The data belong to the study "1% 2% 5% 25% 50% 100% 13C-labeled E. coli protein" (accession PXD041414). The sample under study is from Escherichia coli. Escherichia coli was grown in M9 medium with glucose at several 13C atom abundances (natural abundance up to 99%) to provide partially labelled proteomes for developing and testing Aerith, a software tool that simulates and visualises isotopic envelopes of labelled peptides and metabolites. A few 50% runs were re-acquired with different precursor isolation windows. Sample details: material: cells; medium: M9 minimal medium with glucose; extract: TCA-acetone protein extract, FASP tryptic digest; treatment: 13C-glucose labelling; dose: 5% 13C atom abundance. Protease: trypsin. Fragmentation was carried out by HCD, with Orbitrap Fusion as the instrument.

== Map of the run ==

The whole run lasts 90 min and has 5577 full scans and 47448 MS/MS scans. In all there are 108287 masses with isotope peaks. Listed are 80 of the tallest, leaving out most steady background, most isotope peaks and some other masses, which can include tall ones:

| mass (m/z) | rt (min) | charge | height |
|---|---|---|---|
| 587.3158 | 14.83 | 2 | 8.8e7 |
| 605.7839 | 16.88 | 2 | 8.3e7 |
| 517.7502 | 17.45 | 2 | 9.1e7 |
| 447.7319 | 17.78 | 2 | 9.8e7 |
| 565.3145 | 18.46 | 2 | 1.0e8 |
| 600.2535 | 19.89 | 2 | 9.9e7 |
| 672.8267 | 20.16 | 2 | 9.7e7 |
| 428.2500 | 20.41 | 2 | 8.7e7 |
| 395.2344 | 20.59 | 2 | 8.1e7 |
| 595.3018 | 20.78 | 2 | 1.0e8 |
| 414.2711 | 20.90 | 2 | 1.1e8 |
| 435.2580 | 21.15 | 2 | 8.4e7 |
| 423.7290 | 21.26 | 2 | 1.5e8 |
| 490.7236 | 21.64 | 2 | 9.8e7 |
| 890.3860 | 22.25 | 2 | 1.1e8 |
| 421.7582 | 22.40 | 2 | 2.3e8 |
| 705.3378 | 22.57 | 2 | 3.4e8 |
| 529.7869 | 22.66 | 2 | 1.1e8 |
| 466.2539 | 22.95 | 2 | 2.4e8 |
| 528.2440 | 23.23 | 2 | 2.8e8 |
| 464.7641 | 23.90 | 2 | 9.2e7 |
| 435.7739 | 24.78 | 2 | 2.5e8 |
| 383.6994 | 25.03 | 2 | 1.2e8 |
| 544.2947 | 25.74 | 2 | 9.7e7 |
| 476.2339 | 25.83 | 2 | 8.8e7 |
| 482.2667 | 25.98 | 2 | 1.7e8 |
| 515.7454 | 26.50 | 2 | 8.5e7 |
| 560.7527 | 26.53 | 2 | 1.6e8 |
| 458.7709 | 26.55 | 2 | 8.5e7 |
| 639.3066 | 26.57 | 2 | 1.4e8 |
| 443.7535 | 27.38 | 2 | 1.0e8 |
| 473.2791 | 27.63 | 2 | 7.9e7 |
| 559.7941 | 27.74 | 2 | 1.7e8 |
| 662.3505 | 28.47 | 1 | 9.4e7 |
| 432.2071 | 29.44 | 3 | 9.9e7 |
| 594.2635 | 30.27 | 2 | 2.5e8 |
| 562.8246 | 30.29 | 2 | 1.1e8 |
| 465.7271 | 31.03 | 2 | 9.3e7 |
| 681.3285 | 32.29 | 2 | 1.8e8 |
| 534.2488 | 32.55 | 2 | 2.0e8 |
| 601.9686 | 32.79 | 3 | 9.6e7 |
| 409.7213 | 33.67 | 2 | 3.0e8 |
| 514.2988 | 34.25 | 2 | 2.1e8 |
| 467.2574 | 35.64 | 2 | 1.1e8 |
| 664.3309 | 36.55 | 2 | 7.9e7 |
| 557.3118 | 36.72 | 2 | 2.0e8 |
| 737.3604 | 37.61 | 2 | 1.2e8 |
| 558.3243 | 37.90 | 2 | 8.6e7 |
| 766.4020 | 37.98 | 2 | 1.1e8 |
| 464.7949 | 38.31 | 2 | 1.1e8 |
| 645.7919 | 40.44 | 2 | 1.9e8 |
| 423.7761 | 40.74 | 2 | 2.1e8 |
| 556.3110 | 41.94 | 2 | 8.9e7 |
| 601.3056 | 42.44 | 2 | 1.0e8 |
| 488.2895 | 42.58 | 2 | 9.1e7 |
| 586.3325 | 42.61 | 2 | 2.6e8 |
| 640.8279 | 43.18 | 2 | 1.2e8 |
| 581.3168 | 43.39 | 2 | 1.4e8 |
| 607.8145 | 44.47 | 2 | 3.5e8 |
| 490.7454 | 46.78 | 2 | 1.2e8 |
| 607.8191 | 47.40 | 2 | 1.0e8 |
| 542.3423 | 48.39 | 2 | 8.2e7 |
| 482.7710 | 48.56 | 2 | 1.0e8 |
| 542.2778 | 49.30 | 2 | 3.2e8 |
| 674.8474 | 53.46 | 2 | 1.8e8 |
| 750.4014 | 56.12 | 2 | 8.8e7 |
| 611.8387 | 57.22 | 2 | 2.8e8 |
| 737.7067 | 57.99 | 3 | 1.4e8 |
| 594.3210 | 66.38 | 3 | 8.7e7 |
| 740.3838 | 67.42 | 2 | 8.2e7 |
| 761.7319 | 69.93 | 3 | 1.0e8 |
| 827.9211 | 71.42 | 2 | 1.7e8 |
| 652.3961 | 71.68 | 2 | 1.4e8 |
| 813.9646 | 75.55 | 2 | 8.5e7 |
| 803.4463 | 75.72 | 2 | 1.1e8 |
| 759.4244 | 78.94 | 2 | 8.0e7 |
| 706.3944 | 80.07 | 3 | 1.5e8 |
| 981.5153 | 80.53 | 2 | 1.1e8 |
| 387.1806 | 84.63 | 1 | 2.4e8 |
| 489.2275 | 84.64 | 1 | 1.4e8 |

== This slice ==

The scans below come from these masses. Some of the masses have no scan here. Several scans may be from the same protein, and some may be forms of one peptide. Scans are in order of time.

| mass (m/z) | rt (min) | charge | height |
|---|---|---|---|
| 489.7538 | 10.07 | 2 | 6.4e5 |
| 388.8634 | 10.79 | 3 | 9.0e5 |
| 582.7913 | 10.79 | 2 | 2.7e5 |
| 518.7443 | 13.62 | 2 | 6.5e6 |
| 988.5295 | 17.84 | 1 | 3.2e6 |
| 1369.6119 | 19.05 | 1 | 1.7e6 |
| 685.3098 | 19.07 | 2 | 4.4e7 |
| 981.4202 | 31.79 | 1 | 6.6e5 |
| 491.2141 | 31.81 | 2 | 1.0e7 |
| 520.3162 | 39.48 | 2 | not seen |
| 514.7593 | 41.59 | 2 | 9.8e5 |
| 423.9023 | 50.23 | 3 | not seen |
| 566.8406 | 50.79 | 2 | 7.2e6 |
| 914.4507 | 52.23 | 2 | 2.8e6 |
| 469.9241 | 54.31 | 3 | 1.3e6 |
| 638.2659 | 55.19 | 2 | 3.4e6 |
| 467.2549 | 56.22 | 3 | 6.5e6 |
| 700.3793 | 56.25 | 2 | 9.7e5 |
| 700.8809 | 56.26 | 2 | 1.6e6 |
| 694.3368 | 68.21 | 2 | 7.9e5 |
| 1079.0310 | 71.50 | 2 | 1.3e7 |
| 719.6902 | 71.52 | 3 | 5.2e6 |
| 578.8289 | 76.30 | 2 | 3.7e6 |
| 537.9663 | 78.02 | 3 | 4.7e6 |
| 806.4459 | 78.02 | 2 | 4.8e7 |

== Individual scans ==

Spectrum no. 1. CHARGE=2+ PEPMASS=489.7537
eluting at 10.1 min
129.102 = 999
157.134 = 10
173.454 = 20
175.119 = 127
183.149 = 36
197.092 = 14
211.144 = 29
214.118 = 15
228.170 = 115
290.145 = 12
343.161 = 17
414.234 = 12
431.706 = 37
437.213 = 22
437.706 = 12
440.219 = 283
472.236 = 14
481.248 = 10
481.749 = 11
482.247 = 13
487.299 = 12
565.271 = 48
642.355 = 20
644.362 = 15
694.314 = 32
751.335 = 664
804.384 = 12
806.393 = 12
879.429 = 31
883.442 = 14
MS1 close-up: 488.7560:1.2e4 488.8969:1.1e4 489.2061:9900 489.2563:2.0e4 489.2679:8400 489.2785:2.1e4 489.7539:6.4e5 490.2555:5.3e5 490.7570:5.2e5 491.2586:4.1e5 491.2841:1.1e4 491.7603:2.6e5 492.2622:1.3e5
Proposed sequence: VKGEQFDR
Conf.: 99%
Could also be: none found
Protein: 5-methyltetrahydropteroyltriglutamate--homocysteine methyltransferase (metE, P25665)
Assignments: 175.119 [y1] | 290.145 [y2] | 437.213 [y3] | 565.271 [y4] | 694.314 [y5] | 751.335 [y6] | 879.429 [y7] | 440.219 [y7(2+)] | 228.170 [b2] | 414.234 [b4] | 804.384 [b7] | 431.706 [y7-17(2+)] | 211.144 [b2-17]

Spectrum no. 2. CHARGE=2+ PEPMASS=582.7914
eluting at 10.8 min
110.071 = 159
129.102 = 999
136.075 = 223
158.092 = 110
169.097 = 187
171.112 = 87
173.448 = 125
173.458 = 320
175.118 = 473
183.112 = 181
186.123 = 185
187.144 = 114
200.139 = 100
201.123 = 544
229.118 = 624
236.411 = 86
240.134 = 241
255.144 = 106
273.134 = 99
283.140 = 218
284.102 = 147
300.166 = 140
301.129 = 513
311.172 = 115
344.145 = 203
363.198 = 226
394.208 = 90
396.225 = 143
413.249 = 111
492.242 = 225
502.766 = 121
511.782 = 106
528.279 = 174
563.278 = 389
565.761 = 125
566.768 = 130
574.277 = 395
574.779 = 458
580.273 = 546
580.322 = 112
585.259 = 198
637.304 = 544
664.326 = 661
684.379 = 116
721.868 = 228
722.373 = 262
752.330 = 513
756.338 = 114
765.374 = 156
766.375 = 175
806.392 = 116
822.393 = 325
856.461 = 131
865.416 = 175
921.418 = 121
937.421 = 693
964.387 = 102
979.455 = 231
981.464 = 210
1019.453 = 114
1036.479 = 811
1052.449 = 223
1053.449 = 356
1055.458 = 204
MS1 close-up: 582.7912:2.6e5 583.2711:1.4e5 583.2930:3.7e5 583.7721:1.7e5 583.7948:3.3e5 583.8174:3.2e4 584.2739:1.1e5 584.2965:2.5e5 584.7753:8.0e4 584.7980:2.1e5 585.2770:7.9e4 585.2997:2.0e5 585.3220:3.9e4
Proposed sequence: KGNLDANNYR
Conf.: 99%
Could also be: none found
Protein: 5-methyltetrahydropteroyltriglutamate--homocysteine methyltransferase (metE, P25665)
Assignments: 175.118 [y1] | 637.304 [y5] | 752.330 [y6] | 865.416 [y7] | 979.455 [y8] | 1036.479 [y9] | 186.123 [b2] | 300.166 [b3] | 413.249 [b4] | 528.279 [b5] | 158.092 [y1-17] | 1019.453 [y9-17] | 169.097 [b2-17] | 283.140 [b3-17] | 396.225 [b4-17] | 574.277 [p-17(2+)] | 136.075 [imm(Y)] | 574.779 [p-17(2+) M+1]

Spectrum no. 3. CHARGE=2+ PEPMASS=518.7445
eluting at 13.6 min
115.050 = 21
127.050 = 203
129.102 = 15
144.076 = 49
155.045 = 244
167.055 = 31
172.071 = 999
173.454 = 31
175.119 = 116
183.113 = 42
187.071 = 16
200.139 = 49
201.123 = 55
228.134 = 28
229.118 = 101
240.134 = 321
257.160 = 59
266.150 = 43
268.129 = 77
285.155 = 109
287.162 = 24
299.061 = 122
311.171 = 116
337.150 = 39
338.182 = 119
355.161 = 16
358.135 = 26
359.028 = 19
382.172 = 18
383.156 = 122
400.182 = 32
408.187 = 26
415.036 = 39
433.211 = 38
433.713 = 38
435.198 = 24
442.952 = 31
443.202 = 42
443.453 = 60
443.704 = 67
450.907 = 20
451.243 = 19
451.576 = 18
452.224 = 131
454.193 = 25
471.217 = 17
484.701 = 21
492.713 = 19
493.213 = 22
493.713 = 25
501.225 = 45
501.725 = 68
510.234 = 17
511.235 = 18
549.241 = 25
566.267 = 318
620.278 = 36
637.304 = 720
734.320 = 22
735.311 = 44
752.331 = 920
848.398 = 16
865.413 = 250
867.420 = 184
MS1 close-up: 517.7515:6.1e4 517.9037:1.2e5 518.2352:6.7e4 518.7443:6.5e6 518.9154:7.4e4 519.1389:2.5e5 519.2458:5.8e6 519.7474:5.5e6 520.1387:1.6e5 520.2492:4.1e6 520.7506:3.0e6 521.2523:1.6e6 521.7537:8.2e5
Compared with scan 2, this peptide measures about 128.09 Da lighter. The peaks in common include that scan's y1, y5, y6 and y7. Moved by the same mass: that scan's b3 to 172.071 (b2 here), b4 to 285.155 (b3 here), b5 to 400.182 (b4 here).
Proposed sequence: GNLDANNYR
Conf.: 99%
Could also be: none found
Protein: 5-methyltetrahydropteroyltriglutamate--homocysteine methyltransferase (metE, P25665)
Assignments: 175.119 [y1] | 338.182 [y2] | 452.224 [y3] | 566.267 [y4] | 637.304 [y5] | 752.331 [y6] | 865.413 [y7] | 433.211 [y7(2+)] | 172.071 [b2] | 285.155 [b3] | 400.182 [b4] | 471.217 [b5] | 435.198 [y3-17] | 549.241 [y4-17] | 620.278 [y5-17] | 734.320 [y6-18] | 735.311 [y6-17] | 155.045 [b2-17] | 268.129 [b3-17] | 382.172 [b4-18] | 383.156 [b4-17] | 454.193 [b5-17] | 144.076 [a2] | 257.160 [a3] | 510.234 [p-17(2+)] | 187.071 [internal DA] | 200.139 [internal NL-28] | 201.123 [internal LD-28] | 228.134 [internal NL] | 229.118 [internal LD] | 433.713 [y7(2+) M+1]

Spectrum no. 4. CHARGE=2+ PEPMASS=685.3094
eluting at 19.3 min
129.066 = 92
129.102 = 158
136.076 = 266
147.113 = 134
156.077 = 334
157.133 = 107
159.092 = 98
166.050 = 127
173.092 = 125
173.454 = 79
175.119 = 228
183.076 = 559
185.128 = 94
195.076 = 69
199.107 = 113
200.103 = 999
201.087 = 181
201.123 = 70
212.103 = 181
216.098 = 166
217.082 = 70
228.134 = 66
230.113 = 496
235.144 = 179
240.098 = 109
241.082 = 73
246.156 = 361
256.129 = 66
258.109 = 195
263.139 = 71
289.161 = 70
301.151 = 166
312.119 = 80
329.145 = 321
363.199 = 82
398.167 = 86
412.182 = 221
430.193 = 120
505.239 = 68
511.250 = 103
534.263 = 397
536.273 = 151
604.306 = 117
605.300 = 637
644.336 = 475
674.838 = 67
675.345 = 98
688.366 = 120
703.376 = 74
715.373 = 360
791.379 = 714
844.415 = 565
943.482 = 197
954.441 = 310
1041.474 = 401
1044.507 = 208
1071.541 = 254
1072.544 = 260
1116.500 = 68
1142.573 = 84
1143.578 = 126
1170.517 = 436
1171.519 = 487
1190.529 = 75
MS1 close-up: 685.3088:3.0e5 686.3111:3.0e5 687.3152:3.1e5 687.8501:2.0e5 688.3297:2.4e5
Proposed sequence: AQESYWAGNSTR
Conf.: 99%
Could also be: none found
Protein: 5-methyltetrahydropteroyltriglutamate--homocysteine methyltransferase (metE, P25665)
Assignments: 175.119 [y1] | 363.199 [y3] | 534.263 [y5] | 605.300 [y6] | 791.379 [y7] | 954.441 [y8] | 1041.474 [y9] | 1170.517 [y10] | 200.103 [b2] | 329.145 [b3] | 183.076 [b2-17] | 312.119 [b3-17] | 398.167 [b4-18] | 301.151 [a3] | 129.066 [internal AG] | 217.082 [internal ES] | 230.113 [internal QE-28] | 240.098 [internal QE-18] | 258.109 [internal QE] | 136.076 [imm(Y)] | 159.092 [imm(W)] | 1171.519 [y10 M+1]

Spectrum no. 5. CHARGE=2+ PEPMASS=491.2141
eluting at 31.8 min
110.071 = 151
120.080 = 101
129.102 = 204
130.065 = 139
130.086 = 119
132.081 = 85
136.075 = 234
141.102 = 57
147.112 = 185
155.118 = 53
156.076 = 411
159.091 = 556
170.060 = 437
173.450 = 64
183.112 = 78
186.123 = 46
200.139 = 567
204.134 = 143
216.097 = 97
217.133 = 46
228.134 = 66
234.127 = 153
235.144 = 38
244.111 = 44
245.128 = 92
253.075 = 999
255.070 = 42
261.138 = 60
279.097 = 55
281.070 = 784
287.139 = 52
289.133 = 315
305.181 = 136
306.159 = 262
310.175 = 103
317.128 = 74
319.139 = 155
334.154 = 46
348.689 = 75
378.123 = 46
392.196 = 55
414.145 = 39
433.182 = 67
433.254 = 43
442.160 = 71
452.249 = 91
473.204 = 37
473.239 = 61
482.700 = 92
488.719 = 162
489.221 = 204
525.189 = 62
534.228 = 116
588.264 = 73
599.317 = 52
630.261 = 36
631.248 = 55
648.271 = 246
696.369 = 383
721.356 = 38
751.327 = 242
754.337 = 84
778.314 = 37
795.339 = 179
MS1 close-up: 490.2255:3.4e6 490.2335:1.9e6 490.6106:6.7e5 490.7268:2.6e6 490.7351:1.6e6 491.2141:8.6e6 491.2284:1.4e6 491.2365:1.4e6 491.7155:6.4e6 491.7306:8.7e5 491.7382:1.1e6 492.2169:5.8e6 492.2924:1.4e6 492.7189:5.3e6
Proposed sequence: WFNTNYH
Conf.: 99%
Could also be: none found
Protein: 5-methyltetrahydropteroyltriglutamate--homocysteine methyltransferase (metE, P25665)
Assignments: 156.076 [y1] | 319.139 [y2] | 433.182 [y3] | 534.228 [y4] | 648.271 [y5] | 795.339 [y6] | 334.154 [b2] | 630.261 [y5-18] | 631.248 [y5-17] | 778.314 [y6-17] | 306.159 [a2] | 482.700 [p-17(2+)] | 110.071 [imm(H)] | 120.080 [imm(F)] | 136.075 [imm(Y)] | 159.091 [imm(W)]

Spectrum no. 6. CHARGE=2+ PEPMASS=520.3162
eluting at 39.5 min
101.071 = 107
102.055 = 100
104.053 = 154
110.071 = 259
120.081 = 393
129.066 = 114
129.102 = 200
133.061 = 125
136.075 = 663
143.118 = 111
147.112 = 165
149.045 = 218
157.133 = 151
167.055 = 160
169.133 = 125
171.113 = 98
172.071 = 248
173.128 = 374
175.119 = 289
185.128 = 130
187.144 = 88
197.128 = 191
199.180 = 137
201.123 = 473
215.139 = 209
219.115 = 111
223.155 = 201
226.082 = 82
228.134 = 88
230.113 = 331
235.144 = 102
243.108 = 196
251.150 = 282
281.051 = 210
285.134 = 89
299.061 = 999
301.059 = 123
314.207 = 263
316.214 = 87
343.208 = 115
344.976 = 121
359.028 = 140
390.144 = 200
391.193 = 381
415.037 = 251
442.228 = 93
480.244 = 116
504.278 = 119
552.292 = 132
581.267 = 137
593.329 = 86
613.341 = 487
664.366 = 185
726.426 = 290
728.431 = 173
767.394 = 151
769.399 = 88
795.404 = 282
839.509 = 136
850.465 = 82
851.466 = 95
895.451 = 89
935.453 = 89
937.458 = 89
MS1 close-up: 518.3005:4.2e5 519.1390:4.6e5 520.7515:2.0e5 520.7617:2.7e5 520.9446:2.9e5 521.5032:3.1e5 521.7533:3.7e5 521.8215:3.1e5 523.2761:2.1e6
Proposed sequence: SLLLGNVPAR
Conf.: 99%
Could also be: none found
Protein: 5-methyltetrahydropteroyltriglutamate--homocysteine methyltransferase (metE, P25665)
Assignments: 175.119 [y1] | 343.208 [y3] | 613.341 [y6] | 726.426 [y7] | 839.509 [y8] | 201.123 [b2] | 314.207 [b3] | 173.128 [a2]

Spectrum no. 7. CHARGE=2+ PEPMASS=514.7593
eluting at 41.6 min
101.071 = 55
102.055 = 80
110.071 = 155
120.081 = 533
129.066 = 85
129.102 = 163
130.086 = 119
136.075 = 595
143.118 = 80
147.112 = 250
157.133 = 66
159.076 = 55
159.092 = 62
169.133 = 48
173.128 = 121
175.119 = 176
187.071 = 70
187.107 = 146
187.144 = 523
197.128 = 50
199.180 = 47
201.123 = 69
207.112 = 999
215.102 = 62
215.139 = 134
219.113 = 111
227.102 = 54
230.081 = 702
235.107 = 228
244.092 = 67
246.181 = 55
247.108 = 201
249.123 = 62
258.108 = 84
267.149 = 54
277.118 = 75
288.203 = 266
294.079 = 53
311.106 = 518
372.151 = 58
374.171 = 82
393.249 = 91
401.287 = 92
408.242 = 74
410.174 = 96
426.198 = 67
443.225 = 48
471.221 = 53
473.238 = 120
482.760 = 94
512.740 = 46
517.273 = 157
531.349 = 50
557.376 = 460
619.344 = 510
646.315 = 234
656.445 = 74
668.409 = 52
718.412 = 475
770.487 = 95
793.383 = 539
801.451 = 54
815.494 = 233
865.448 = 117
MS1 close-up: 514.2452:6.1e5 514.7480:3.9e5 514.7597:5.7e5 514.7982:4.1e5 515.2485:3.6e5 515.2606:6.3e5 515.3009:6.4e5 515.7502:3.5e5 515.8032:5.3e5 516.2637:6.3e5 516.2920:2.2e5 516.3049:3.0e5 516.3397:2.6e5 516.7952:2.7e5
Proposed sequence: YM[Oxidation]VPEFVK
Conf.: 99%
Could also be: none found
Protein: 5-methyltetrahydropteroyltriglutamate--homocysteine methyltransferase (metE, P25665)
Assignments: 147.112 [y1] | 246.181 [y2] | 393.249 [y3] | 619.344 [y5] | 718.412 [y6] | 865.448 [y7] | 311.106 [b2] | 410.174 [b3] | 129.102 [y1-18] | 130.086 [y1-17] | 801.451 [y7-64] | 247.108 [b2-64] | 482.760 [p-64(2+)] | 374.171 [internal PEF] | 473.238 [internal VPEF] | 102.055 [imm(E)] | 120.081 [imm(F)] | 136.075 [imm(Y)]

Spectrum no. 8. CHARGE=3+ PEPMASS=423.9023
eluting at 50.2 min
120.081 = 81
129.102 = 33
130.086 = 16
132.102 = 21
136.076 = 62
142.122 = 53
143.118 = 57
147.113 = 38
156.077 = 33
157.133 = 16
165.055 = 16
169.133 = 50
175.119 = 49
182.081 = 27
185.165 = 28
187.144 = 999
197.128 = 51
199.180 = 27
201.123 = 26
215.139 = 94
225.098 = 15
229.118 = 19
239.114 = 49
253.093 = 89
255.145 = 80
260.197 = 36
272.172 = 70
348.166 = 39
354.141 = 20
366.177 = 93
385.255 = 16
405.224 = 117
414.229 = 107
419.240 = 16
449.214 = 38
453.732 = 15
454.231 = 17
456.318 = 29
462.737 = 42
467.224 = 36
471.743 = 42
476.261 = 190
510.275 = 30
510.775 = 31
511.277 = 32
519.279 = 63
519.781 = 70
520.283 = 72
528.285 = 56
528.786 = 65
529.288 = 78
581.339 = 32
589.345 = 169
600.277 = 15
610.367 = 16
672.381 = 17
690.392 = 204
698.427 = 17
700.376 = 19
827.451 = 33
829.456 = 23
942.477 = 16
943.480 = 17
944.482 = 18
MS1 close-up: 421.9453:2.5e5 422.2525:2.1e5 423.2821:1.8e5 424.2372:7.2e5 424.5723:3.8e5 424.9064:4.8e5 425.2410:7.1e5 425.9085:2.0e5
Proposed sequence: TILN[Deamidated]HTLGFPR
Conf.: 99%
Could also be: none found
Protein: 5-methyltetrahydropteroyltriglutamate--homocysteine methyltransferase (metE, P25665)
Assignments: 175.119 [y1] | 272.172 [y2] | 419.240 [y3] | 476.261 [y4] | 589.345 [y5] | 690.392 [y6] | 827.451 [y7] | 414.229 [y7(2+)] | 942.477 [y8] | 471.743 [y8(2+)] | 528.285 [y9(2+)] | 215.139 [b2] | 255.145 [y2-17] | 672.381 [y6-18] | 405.224 [y7-18(2+)] | 462.737 [y8-18(2+)] | 519.279 [y9-18(2+)] | 197.128 [b2-18] | 187.144 [a2] | 201.123 [internal LN[Deamidated]-28] | 225.098 [internal N[Deamidated]H-28] | 229.118 [internal LN[Deamidated]] | 239.114 [internal HT] | 253.093 [internal N[Deamidated]H] | 354.141 [internal N[Deamidated]HT] | 366.177 [internal LN[Deamidated]H] | 467.224 [internal LN[Deamidated]HT] | 120.081 [imm(F)] | 519.781 [y9-18(2+) M+1] | 520.283 [y9-18(2+) M+2] | 528.786 [y9(2+) M+1] | 529.288 [y9(2+) M+2] | 943.480 [y8 M+1] | 944.482 [y8 M+2]

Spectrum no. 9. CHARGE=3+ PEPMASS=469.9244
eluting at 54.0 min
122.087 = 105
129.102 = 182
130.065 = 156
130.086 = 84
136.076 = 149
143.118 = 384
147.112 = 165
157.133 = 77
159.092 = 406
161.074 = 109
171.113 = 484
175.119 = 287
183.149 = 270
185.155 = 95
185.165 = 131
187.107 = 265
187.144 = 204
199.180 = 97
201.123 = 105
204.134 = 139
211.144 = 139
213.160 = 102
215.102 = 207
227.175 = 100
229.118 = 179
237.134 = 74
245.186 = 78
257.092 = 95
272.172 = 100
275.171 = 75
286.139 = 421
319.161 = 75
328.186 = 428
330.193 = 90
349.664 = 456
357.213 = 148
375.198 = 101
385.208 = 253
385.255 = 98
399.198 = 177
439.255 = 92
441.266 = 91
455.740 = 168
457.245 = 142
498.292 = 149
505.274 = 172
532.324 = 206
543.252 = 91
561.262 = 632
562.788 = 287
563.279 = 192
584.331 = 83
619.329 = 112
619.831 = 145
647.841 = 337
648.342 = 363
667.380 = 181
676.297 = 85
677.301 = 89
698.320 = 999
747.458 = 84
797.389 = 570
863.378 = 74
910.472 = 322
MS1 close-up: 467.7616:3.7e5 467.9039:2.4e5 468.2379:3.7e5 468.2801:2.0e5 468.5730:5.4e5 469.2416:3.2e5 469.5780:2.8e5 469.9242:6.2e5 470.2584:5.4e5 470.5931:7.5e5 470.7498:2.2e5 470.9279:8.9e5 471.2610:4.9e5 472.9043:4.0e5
Proposed sequence: LGLDVLVHGEAER
Conf.: 99%
Could also be: none found
Protein: 5-methyltetrahydropteroyltriglutamate--homocysteine methyltransferase (metE, P25665)
Assignments: 175.119 [y1] | 375.198 [y3] | 561.262 [y5] | 698.320 [y6] | 349.664 [y6(2+)] | 797.389 [y7] | 399.198 [y7(2+)] | 910.472 [y8] | 455.740 [y8(2+)] | 505.274 [y9(2+)] | 562.788 [y10(2+)] | 619.329 [y11(2+)] | 647.841 [y12(2+)] | 171.113 [b2] | 498.292 [b5] | 543.252 [y5-18] | 143.118 [a2] | 185.165 [internal VL-28] | 187.107 [internal DV-28] | 201.123 [internal LD-28] | 213.160 [internal VL] | 215.102 [internal DV] | 229.118 [internal LD] | 237.134 [internal VH] | 286.139 [internal GLD] | 328.186 [internal LDV] | 385.208 [internal GLDV] | 619.831 [y11(2+) M+1] | 648.342 [y12(2+) M+1]

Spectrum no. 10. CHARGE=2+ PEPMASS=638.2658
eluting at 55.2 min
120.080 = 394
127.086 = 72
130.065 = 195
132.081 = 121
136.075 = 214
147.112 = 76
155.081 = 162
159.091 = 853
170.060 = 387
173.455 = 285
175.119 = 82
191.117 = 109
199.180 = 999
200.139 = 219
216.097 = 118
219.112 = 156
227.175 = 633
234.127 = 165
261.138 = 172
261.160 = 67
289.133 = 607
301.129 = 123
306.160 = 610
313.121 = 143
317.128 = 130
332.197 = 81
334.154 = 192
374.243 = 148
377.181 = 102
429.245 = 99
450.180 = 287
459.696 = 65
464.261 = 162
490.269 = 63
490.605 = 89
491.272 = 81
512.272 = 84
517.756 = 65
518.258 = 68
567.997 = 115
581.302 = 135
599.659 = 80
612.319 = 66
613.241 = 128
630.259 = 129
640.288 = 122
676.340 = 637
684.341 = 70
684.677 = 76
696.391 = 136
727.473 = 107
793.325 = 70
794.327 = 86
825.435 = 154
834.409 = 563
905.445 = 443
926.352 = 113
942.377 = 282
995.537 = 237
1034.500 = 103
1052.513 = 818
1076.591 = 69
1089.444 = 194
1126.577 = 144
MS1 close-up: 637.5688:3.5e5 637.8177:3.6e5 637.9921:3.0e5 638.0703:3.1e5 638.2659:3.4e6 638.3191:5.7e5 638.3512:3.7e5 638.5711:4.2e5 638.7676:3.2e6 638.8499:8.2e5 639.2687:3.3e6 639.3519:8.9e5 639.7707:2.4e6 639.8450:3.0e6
Compared with scan 5, this peptide measures about 294.10 Da heavier. Shared peaks include scan 5's b2. Shifted by that mass: scan 5's y1 to 450.180 (y3 here), y2 to 613.241 (y4 here), y5 to 942.377 (y7 here), y6 to 1089.444 (y8 here).
Proposed sequence: WFNTNYHYM
Conf.: 85%
Could also be: none found
Protein: 5-methyltetrahydropteroyltriglutamate--homocysteine methyltransferase (metE, P25665)
Assignments: 313.121 [y2] | 450.180 [y3] | 613.241 [y4] | 942.377 [y7] | 1089.444 [y8] | 334.154 [b2] | 306.160 [a2] | 120.080 [imm(F)] | 136.075 [imm(Y)] | 159.091 [imm(W)]

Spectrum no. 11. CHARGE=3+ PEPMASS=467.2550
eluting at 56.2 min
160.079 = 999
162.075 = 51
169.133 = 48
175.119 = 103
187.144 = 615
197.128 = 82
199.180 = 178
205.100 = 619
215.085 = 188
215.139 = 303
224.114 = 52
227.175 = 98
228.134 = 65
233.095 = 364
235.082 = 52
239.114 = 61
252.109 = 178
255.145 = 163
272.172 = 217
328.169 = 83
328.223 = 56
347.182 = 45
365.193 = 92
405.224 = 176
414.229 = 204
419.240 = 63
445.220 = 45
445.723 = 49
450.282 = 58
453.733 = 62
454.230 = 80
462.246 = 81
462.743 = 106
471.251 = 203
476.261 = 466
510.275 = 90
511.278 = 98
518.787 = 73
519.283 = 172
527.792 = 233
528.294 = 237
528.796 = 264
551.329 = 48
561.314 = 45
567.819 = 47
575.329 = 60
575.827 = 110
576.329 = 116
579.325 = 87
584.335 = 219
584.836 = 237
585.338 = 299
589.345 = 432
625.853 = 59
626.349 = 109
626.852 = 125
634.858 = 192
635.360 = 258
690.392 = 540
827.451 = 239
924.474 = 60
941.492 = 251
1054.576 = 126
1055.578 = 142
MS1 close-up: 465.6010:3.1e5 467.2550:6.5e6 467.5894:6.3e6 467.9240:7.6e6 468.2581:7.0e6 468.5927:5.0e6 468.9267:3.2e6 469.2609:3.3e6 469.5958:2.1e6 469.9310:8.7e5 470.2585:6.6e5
Against scan 8, the neutral mass is about 130.06 Da heavier. The peaks in common include that scan's y1, y2, y3, y4, y5, y6, y7 and y7(2+).
Proposed sequence: MTILNHTLGFPR
Conf.: 99%
Could also be: none found
Protein: 5-methyltetrahydropteroyltriglutamate--homocysteine methyltransferase (metE, P25665)
Assignments: 175.119 [y1] | 272.172 [y2] | 419.240 [y3] | 476.261 [y4] | 589.345 [y5] | 690.392 [y6] | 827.451 [y7] | 414.229 [y7(2+)] | 941.492 [y8] | 471.251 [y8(2+)] | 1054.576 [y9] | 527.792 [y9(2+)] | 584.335 [y10(2+)] | 634.858 [y11(2+)] | 233.095 [b2] | 255.145 [y2-17] | 405.224 [y7-18(2+)] | 924.474 [y8-17] | 462.246 [y8-18(2+)] | 518.787 [y9-18(2+)] | 519.283 [y9-17(2+)] | 575.329 [y10-18(2+)] | 575.827 [y10-17(2+)] | 625.853 [y11-18(2+)] | 626.349 [y11-17(2+)] | 215.085 [b2-18] | 328.169 [b3-18] | 205.100 [a2] | 187.144 [internal TI-28] | 197.128 [internal TI-18] | 199.180 [internal IL-28] | 215.139 [internal TI] | 224.114 [internal NH-28] | 227.175 [internal IL] | 228.134 [internal LN] | 239.114 [internal HT] | 252.109 [internal NH] | 328.223 [internal TIL] | 365.193 [internal LNH] | 528.294 [y9(2+) M+1] | 528.796 [y9(2+) M+2] | 576.329 [y10-17(2+) M+1] | 584.836 [y10(2+) M+1] | 585.338 [y10(2+) M+2] | 626.852 [y11-17(2+) M+1] | 635.360 [y11(2+) M+1] | 1055.578 [y9 M+1]

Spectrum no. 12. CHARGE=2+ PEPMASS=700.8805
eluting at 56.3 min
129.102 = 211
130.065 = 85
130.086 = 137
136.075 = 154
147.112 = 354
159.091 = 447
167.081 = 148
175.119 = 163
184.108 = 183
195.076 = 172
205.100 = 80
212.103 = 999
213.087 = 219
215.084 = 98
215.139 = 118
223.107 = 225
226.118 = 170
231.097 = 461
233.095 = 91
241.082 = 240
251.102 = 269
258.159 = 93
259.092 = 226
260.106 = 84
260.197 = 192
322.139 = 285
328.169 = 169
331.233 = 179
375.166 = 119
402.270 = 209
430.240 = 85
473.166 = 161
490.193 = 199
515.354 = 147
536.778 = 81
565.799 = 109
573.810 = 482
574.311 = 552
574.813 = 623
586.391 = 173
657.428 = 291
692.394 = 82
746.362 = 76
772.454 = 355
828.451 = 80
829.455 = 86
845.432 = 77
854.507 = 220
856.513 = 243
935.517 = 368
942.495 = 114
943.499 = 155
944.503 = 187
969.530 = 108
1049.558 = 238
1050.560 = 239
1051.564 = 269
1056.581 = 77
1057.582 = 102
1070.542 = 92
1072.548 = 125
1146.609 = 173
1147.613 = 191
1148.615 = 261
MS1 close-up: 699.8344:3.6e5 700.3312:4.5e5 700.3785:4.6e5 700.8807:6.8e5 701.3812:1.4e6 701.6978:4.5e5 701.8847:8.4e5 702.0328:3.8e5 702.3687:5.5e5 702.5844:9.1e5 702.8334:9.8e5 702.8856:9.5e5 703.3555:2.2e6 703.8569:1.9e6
Proposed sequence: no confident match

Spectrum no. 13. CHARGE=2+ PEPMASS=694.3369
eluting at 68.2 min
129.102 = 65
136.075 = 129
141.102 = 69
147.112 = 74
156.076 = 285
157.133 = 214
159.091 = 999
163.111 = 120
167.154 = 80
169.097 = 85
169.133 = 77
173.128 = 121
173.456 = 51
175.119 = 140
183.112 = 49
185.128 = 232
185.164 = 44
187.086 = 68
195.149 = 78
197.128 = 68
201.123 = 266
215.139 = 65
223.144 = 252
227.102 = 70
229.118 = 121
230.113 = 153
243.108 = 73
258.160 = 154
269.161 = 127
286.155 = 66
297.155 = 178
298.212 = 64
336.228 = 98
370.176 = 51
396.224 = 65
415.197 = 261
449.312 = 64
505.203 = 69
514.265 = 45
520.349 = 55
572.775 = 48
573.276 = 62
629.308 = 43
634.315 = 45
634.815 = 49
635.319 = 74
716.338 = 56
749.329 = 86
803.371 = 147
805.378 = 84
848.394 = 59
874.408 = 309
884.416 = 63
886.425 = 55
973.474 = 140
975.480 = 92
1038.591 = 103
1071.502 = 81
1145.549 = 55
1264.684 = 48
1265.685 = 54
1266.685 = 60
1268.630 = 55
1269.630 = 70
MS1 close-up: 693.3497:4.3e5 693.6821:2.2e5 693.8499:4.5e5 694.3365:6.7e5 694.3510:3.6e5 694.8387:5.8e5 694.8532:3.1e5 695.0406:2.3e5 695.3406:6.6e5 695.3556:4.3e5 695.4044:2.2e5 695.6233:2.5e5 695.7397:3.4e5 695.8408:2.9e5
Proposed sequence: DLWVASSC[Carbamidomethyl]SLLH
Conf.: 99%
Could also be: none found
Protein: 5-methyltetrahydropteroyltriglutamate--homocysteine methyltransferase (metE, P25665)
Assignments: 156.076 [y1] | 269.161 [y2] | 629.308 [y5] | 716.338 [y6] | 803.371 [y7] | 874.408 [y8] | 973.474 [y9] | 229.118 [b2] | 415.197 [b3] | 514.265 [b4] | 201.123 [a2] | 159.091 [imm(W)]

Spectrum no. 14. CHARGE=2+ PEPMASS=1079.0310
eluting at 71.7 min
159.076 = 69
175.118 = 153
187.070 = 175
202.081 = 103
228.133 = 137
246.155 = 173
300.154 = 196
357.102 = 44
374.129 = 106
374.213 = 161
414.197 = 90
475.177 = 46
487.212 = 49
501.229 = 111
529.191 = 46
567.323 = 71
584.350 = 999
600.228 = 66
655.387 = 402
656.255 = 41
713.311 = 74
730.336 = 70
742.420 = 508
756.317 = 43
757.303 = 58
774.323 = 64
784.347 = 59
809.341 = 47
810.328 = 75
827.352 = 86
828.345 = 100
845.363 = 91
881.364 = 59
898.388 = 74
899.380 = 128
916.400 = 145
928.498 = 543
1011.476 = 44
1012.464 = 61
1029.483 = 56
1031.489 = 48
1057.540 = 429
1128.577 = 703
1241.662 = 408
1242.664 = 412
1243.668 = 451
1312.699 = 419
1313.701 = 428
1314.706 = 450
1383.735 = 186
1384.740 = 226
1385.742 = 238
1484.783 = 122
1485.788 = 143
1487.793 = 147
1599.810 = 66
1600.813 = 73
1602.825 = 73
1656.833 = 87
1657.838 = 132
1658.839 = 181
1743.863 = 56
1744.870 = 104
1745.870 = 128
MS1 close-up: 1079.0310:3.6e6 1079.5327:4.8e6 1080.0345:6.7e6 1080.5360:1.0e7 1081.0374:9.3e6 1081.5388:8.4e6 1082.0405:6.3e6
Proposed sequence: DALNSGDTAALAEWSAPIQAR
Conf.: 99%
Could also be: none found
Protein: 5-methyltetrahydropteroyltriglutamate--homocysteine methyltransferase (metE, P25665)
Assignments: 175.118 [y1] | 246.155 [y2] | 374.213 [y3] | 584.350 [y5] | 655.387 [y6] | 742.420 [y7] | 928.498 [y8] | 1057.540 [y9] | 1128.577 [y10] | 1241.662 [y11] | 1312.699 [y12] | 1383.735 [y13] | 1484.783 [y14] | 1599.810 [y15] | 1656.833 [y16] | 1743.863 [y17] | 187.070 [b2] | 300.154 [b3] | 414.197 [b4] | 501.229 [b5] | 774.323 [b8] | 845.363 [b9] | 916.400 [b10] | 1029.483 [b11] | 567.323 [y5-17] | 656.255 [b7-17] | 756.317 [b8-18] | 757.303 [b8-17] | 827.352 [b9-18] | 898.388 [b10-18] | 899.380 [b10-17] | 1011.476 [b11-18] | 1012.464 [b11-17] | 159.076 [a2] | 202.081 [internal NS] | 228.133 [internal LN] | 374.129 [internal NSGD] | 1242.664 [y11 M+1] | 1243.668 [y11 M+2] | 1313.701 [y12 M+1] | 1314.706 [y12 M+2] | 1384.740 [y13 M+1] | 1385.742 [y13 M+2] | 1485.788 [y14 M+1] | 1600.813 [y15 M+1] | 1657.838 [y16 M+1] | 1658.839 [y16 M+2] | 1744.870 [y17 M+1] | 1745.870 [y17 M+2]

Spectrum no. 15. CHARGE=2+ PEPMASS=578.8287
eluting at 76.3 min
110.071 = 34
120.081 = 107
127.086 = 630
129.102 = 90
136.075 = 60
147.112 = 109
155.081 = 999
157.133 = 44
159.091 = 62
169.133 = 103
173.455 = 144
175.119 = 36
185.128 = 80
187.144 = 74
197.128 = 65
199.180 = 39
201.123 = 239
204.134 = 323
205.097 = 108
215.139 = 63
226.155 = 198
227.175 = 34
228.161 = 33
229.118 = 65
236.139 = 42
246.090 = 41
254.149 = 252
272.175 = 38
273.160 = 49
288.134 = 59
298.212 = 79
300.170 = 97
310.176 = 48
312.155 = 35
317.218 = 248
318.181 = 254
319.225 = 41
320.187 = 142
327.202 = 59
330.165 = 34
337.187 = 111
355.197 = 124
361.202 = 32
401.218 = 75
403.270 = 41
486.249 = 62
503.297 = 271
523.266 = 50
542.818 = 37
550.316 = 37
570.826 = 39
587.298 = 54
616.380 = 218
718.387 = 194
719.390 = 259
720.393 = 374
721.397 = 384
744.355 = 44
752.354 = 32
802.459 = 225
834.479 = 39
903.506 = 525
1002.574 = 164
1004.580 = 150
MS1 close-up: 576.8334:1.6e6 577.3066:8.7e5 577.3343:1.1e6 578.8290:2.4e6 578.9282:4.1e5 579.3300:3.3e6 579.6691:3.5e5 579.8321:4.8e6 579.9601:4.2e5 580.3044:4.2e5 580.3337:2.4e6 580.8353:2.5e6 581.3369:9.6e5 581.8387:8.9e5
Proposed sequence: GPVTWLWLGK
Conf.: 99%
Could also be: none found
Protein: 5-methyltetrahydropteroyltriglutamate--homocysteine methyltransferase (metE, P25665)
Assignments: 147.112 [y1] | 204.134 [y2] | 317.218 [y3] | 503.297 [y4] | 616.380 [y5] | 802.459 [y6] | 903.506 [y7] | 1002.574 [y8] | 550.316 [y9(2+)] | 155.081 [b2] | 254.149 [b3] | 355.197 [b4] | 129.102 [y1-18] | 236.139 [b3-18] | 337.187 [b4-18] | 523.266 [b5-18] | 127.086 [a2] | 226.155 [a3] | 327.202 [a4] | 169.133 [internal PV-28] | 197.128 [internal PV] | 201.123 [internal VT] | 272.175 [internal WL-28] | 288.134 [internal TW] | 300.170 [internal WL] | 401.218 [internal TWL] | 486.249 [internal WLW] | 587.298 [internal TWLW] | 159.091 [imm(W)]

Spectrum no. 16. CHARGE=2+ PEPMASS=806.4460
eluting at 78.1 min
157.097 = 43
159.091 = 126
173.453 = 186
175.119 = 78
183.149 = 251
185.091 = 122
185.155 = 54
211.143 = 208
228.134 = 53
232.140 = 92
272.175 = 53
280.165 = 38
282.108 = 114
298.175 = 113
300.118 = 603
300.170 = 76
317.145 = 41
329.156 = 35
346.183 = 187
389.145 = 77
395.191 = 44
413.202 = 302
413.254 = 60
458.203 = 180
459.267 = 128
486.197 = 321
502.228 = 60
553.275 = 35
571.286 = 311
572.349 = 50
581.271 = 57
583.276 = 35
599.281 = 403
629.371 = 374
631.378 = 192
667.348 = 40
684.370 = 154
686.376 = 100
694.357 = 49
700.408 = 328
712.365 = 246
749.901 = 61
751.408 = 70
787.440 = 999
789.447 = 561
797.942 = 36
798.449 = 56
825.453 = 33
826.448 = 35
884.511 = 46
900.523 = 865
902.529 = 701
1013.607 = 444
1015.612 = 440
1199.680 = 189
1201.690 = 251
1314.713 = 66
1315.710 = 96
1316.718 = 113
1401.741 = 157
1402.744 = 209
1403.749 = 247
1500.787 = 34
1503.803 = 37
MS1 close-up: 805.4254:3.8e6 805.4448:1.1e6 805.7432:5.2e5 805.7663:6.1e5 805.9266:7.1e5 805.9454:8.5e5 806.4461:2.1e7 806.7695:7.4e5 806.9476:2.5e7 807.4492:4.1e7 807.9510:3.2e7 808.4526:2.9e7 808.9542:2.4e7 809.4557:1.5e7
Proposed sequence: LPSDWLLSAGLINGR
Conf.: 99%
Could also be: none found
Protein: 5-methyltetrahydropteroyltriglutamate--homocysteine methyltransferase (metE, P25665)
Assignments: 175.119 [y1] | 232.140 [y2] | 346.183 [y3] | 459.267 [y4] | 572.349 [y5] | 629.371 [y6] | 700.408 [y7] | 787.440 [y8] | 900.523 [y9] | 1013.607 [y10] | 1199.680 [y11] | 1314.713 [y12] | 1401.741 [y13] | 749.901 [y14(2+)] | 211.143 [b2] | 298.175 [b3] | 413.202 [b4] | 599.281 [b5] | 712.365 [b6] | 825.453 [b7] | 329.156 [y3-17] | 280.165 [b3-18] | 395.191 [b4-18] | 581.271 [b5-18] | 694.357 [b6-18] | 183.149 [a2] | 571.286 [a5] | 684.370 [a6] | 157.097 [internal PS-28] | 185.091 [internal PS] | 228.134 [internal IN] | 272.175 [internal WL-28] | 282.108 [internal PSD-18] | 300.118 [internal PSD] | 300.170 [internal WL] | 389.145 [internal SDW] | 413.254 [internal WLL] | 486.197 [internal PSDW] | 502.228 [internal SDWL] | 159.091 [imm(W)] | 1315.710 [y12 M+1] | 1316.718 [y12 M+2] | 1402.744 [y13 M+1] | 1403.749 [y13 M+2]

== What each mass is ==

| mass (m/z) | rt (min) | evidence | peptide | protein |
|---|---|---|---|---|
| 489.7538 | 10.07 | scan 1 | VKGEQFDR | metE |
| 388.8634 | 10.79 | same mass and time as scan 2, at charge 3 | KGNLDANNYR | metE |
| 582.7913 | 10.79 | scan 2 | KGNLDANNYR | metE |
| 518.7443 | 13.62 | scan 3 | GNLDANNYR | metE |
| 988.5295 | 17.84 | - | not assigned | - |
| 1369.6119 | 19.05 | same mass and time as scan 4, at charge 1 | AQESYWAGNSTR | metE |
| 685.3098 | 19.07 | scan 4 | AQESYWAGNSTR | metE |
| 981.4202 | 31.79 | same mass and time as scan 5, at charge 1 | WFNTNYH | metE |
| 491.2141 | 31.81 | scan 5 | WFNTNYH | metE |
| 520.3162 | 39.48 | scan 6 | SLLLGNVPAR | metE |
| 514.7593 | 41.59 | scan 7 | YM[Oxidation]VPEFVK | metE |
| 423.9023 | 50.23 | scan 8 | TILN[Deamidated]HTLGFPR | metE |
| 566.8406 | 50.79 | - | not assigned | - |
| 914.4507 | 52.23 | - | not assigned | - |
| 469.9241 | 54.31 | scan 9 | LGLDVLVHGEAER | metE |
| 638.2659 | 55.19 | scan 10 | WFNTNYHYM | metE |
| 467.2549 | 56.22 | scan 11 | MTILNHTLGFPR | metE |
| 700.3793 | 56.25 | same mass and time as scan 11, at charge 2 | MTILNHTLGFPR | metE |
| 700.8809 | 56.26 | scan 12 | not assigned | - |
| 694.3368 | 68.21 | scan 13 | DLWVASSC[Carbamidomethyl]SLLH | metE |
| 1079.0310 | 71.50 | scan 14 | DALNSGDTAALAEWSAPIQAR | metE |
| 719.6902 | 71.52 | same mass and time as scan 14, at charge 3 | DALNSGDTAALAEWSAPIQAR | metE |
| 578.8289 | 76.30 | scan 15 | GPVTWLWLGK | metE |
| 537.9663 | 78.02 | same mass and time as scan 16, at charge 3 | LPSDWLLSAGLINGR | metE |
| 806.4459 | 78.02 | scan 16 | LPSDWLLSAGLINGR | metE |

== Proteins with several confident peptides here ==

- Scans 1, 2, 3, 4, 5, 6, 7, 8, 9, 10, 11, 13, 14, 15 and 16: 15 peptides of 5-methyltetrahydropteroyltriglutamate--homocysteine methyltransferase (metE, P25665). These scans cover residues 1-12, 22-33, 74-83, 118-132, 163-180, 280-294, 316-327, 361-381, 449-458 and 475-487 of its 753 residues.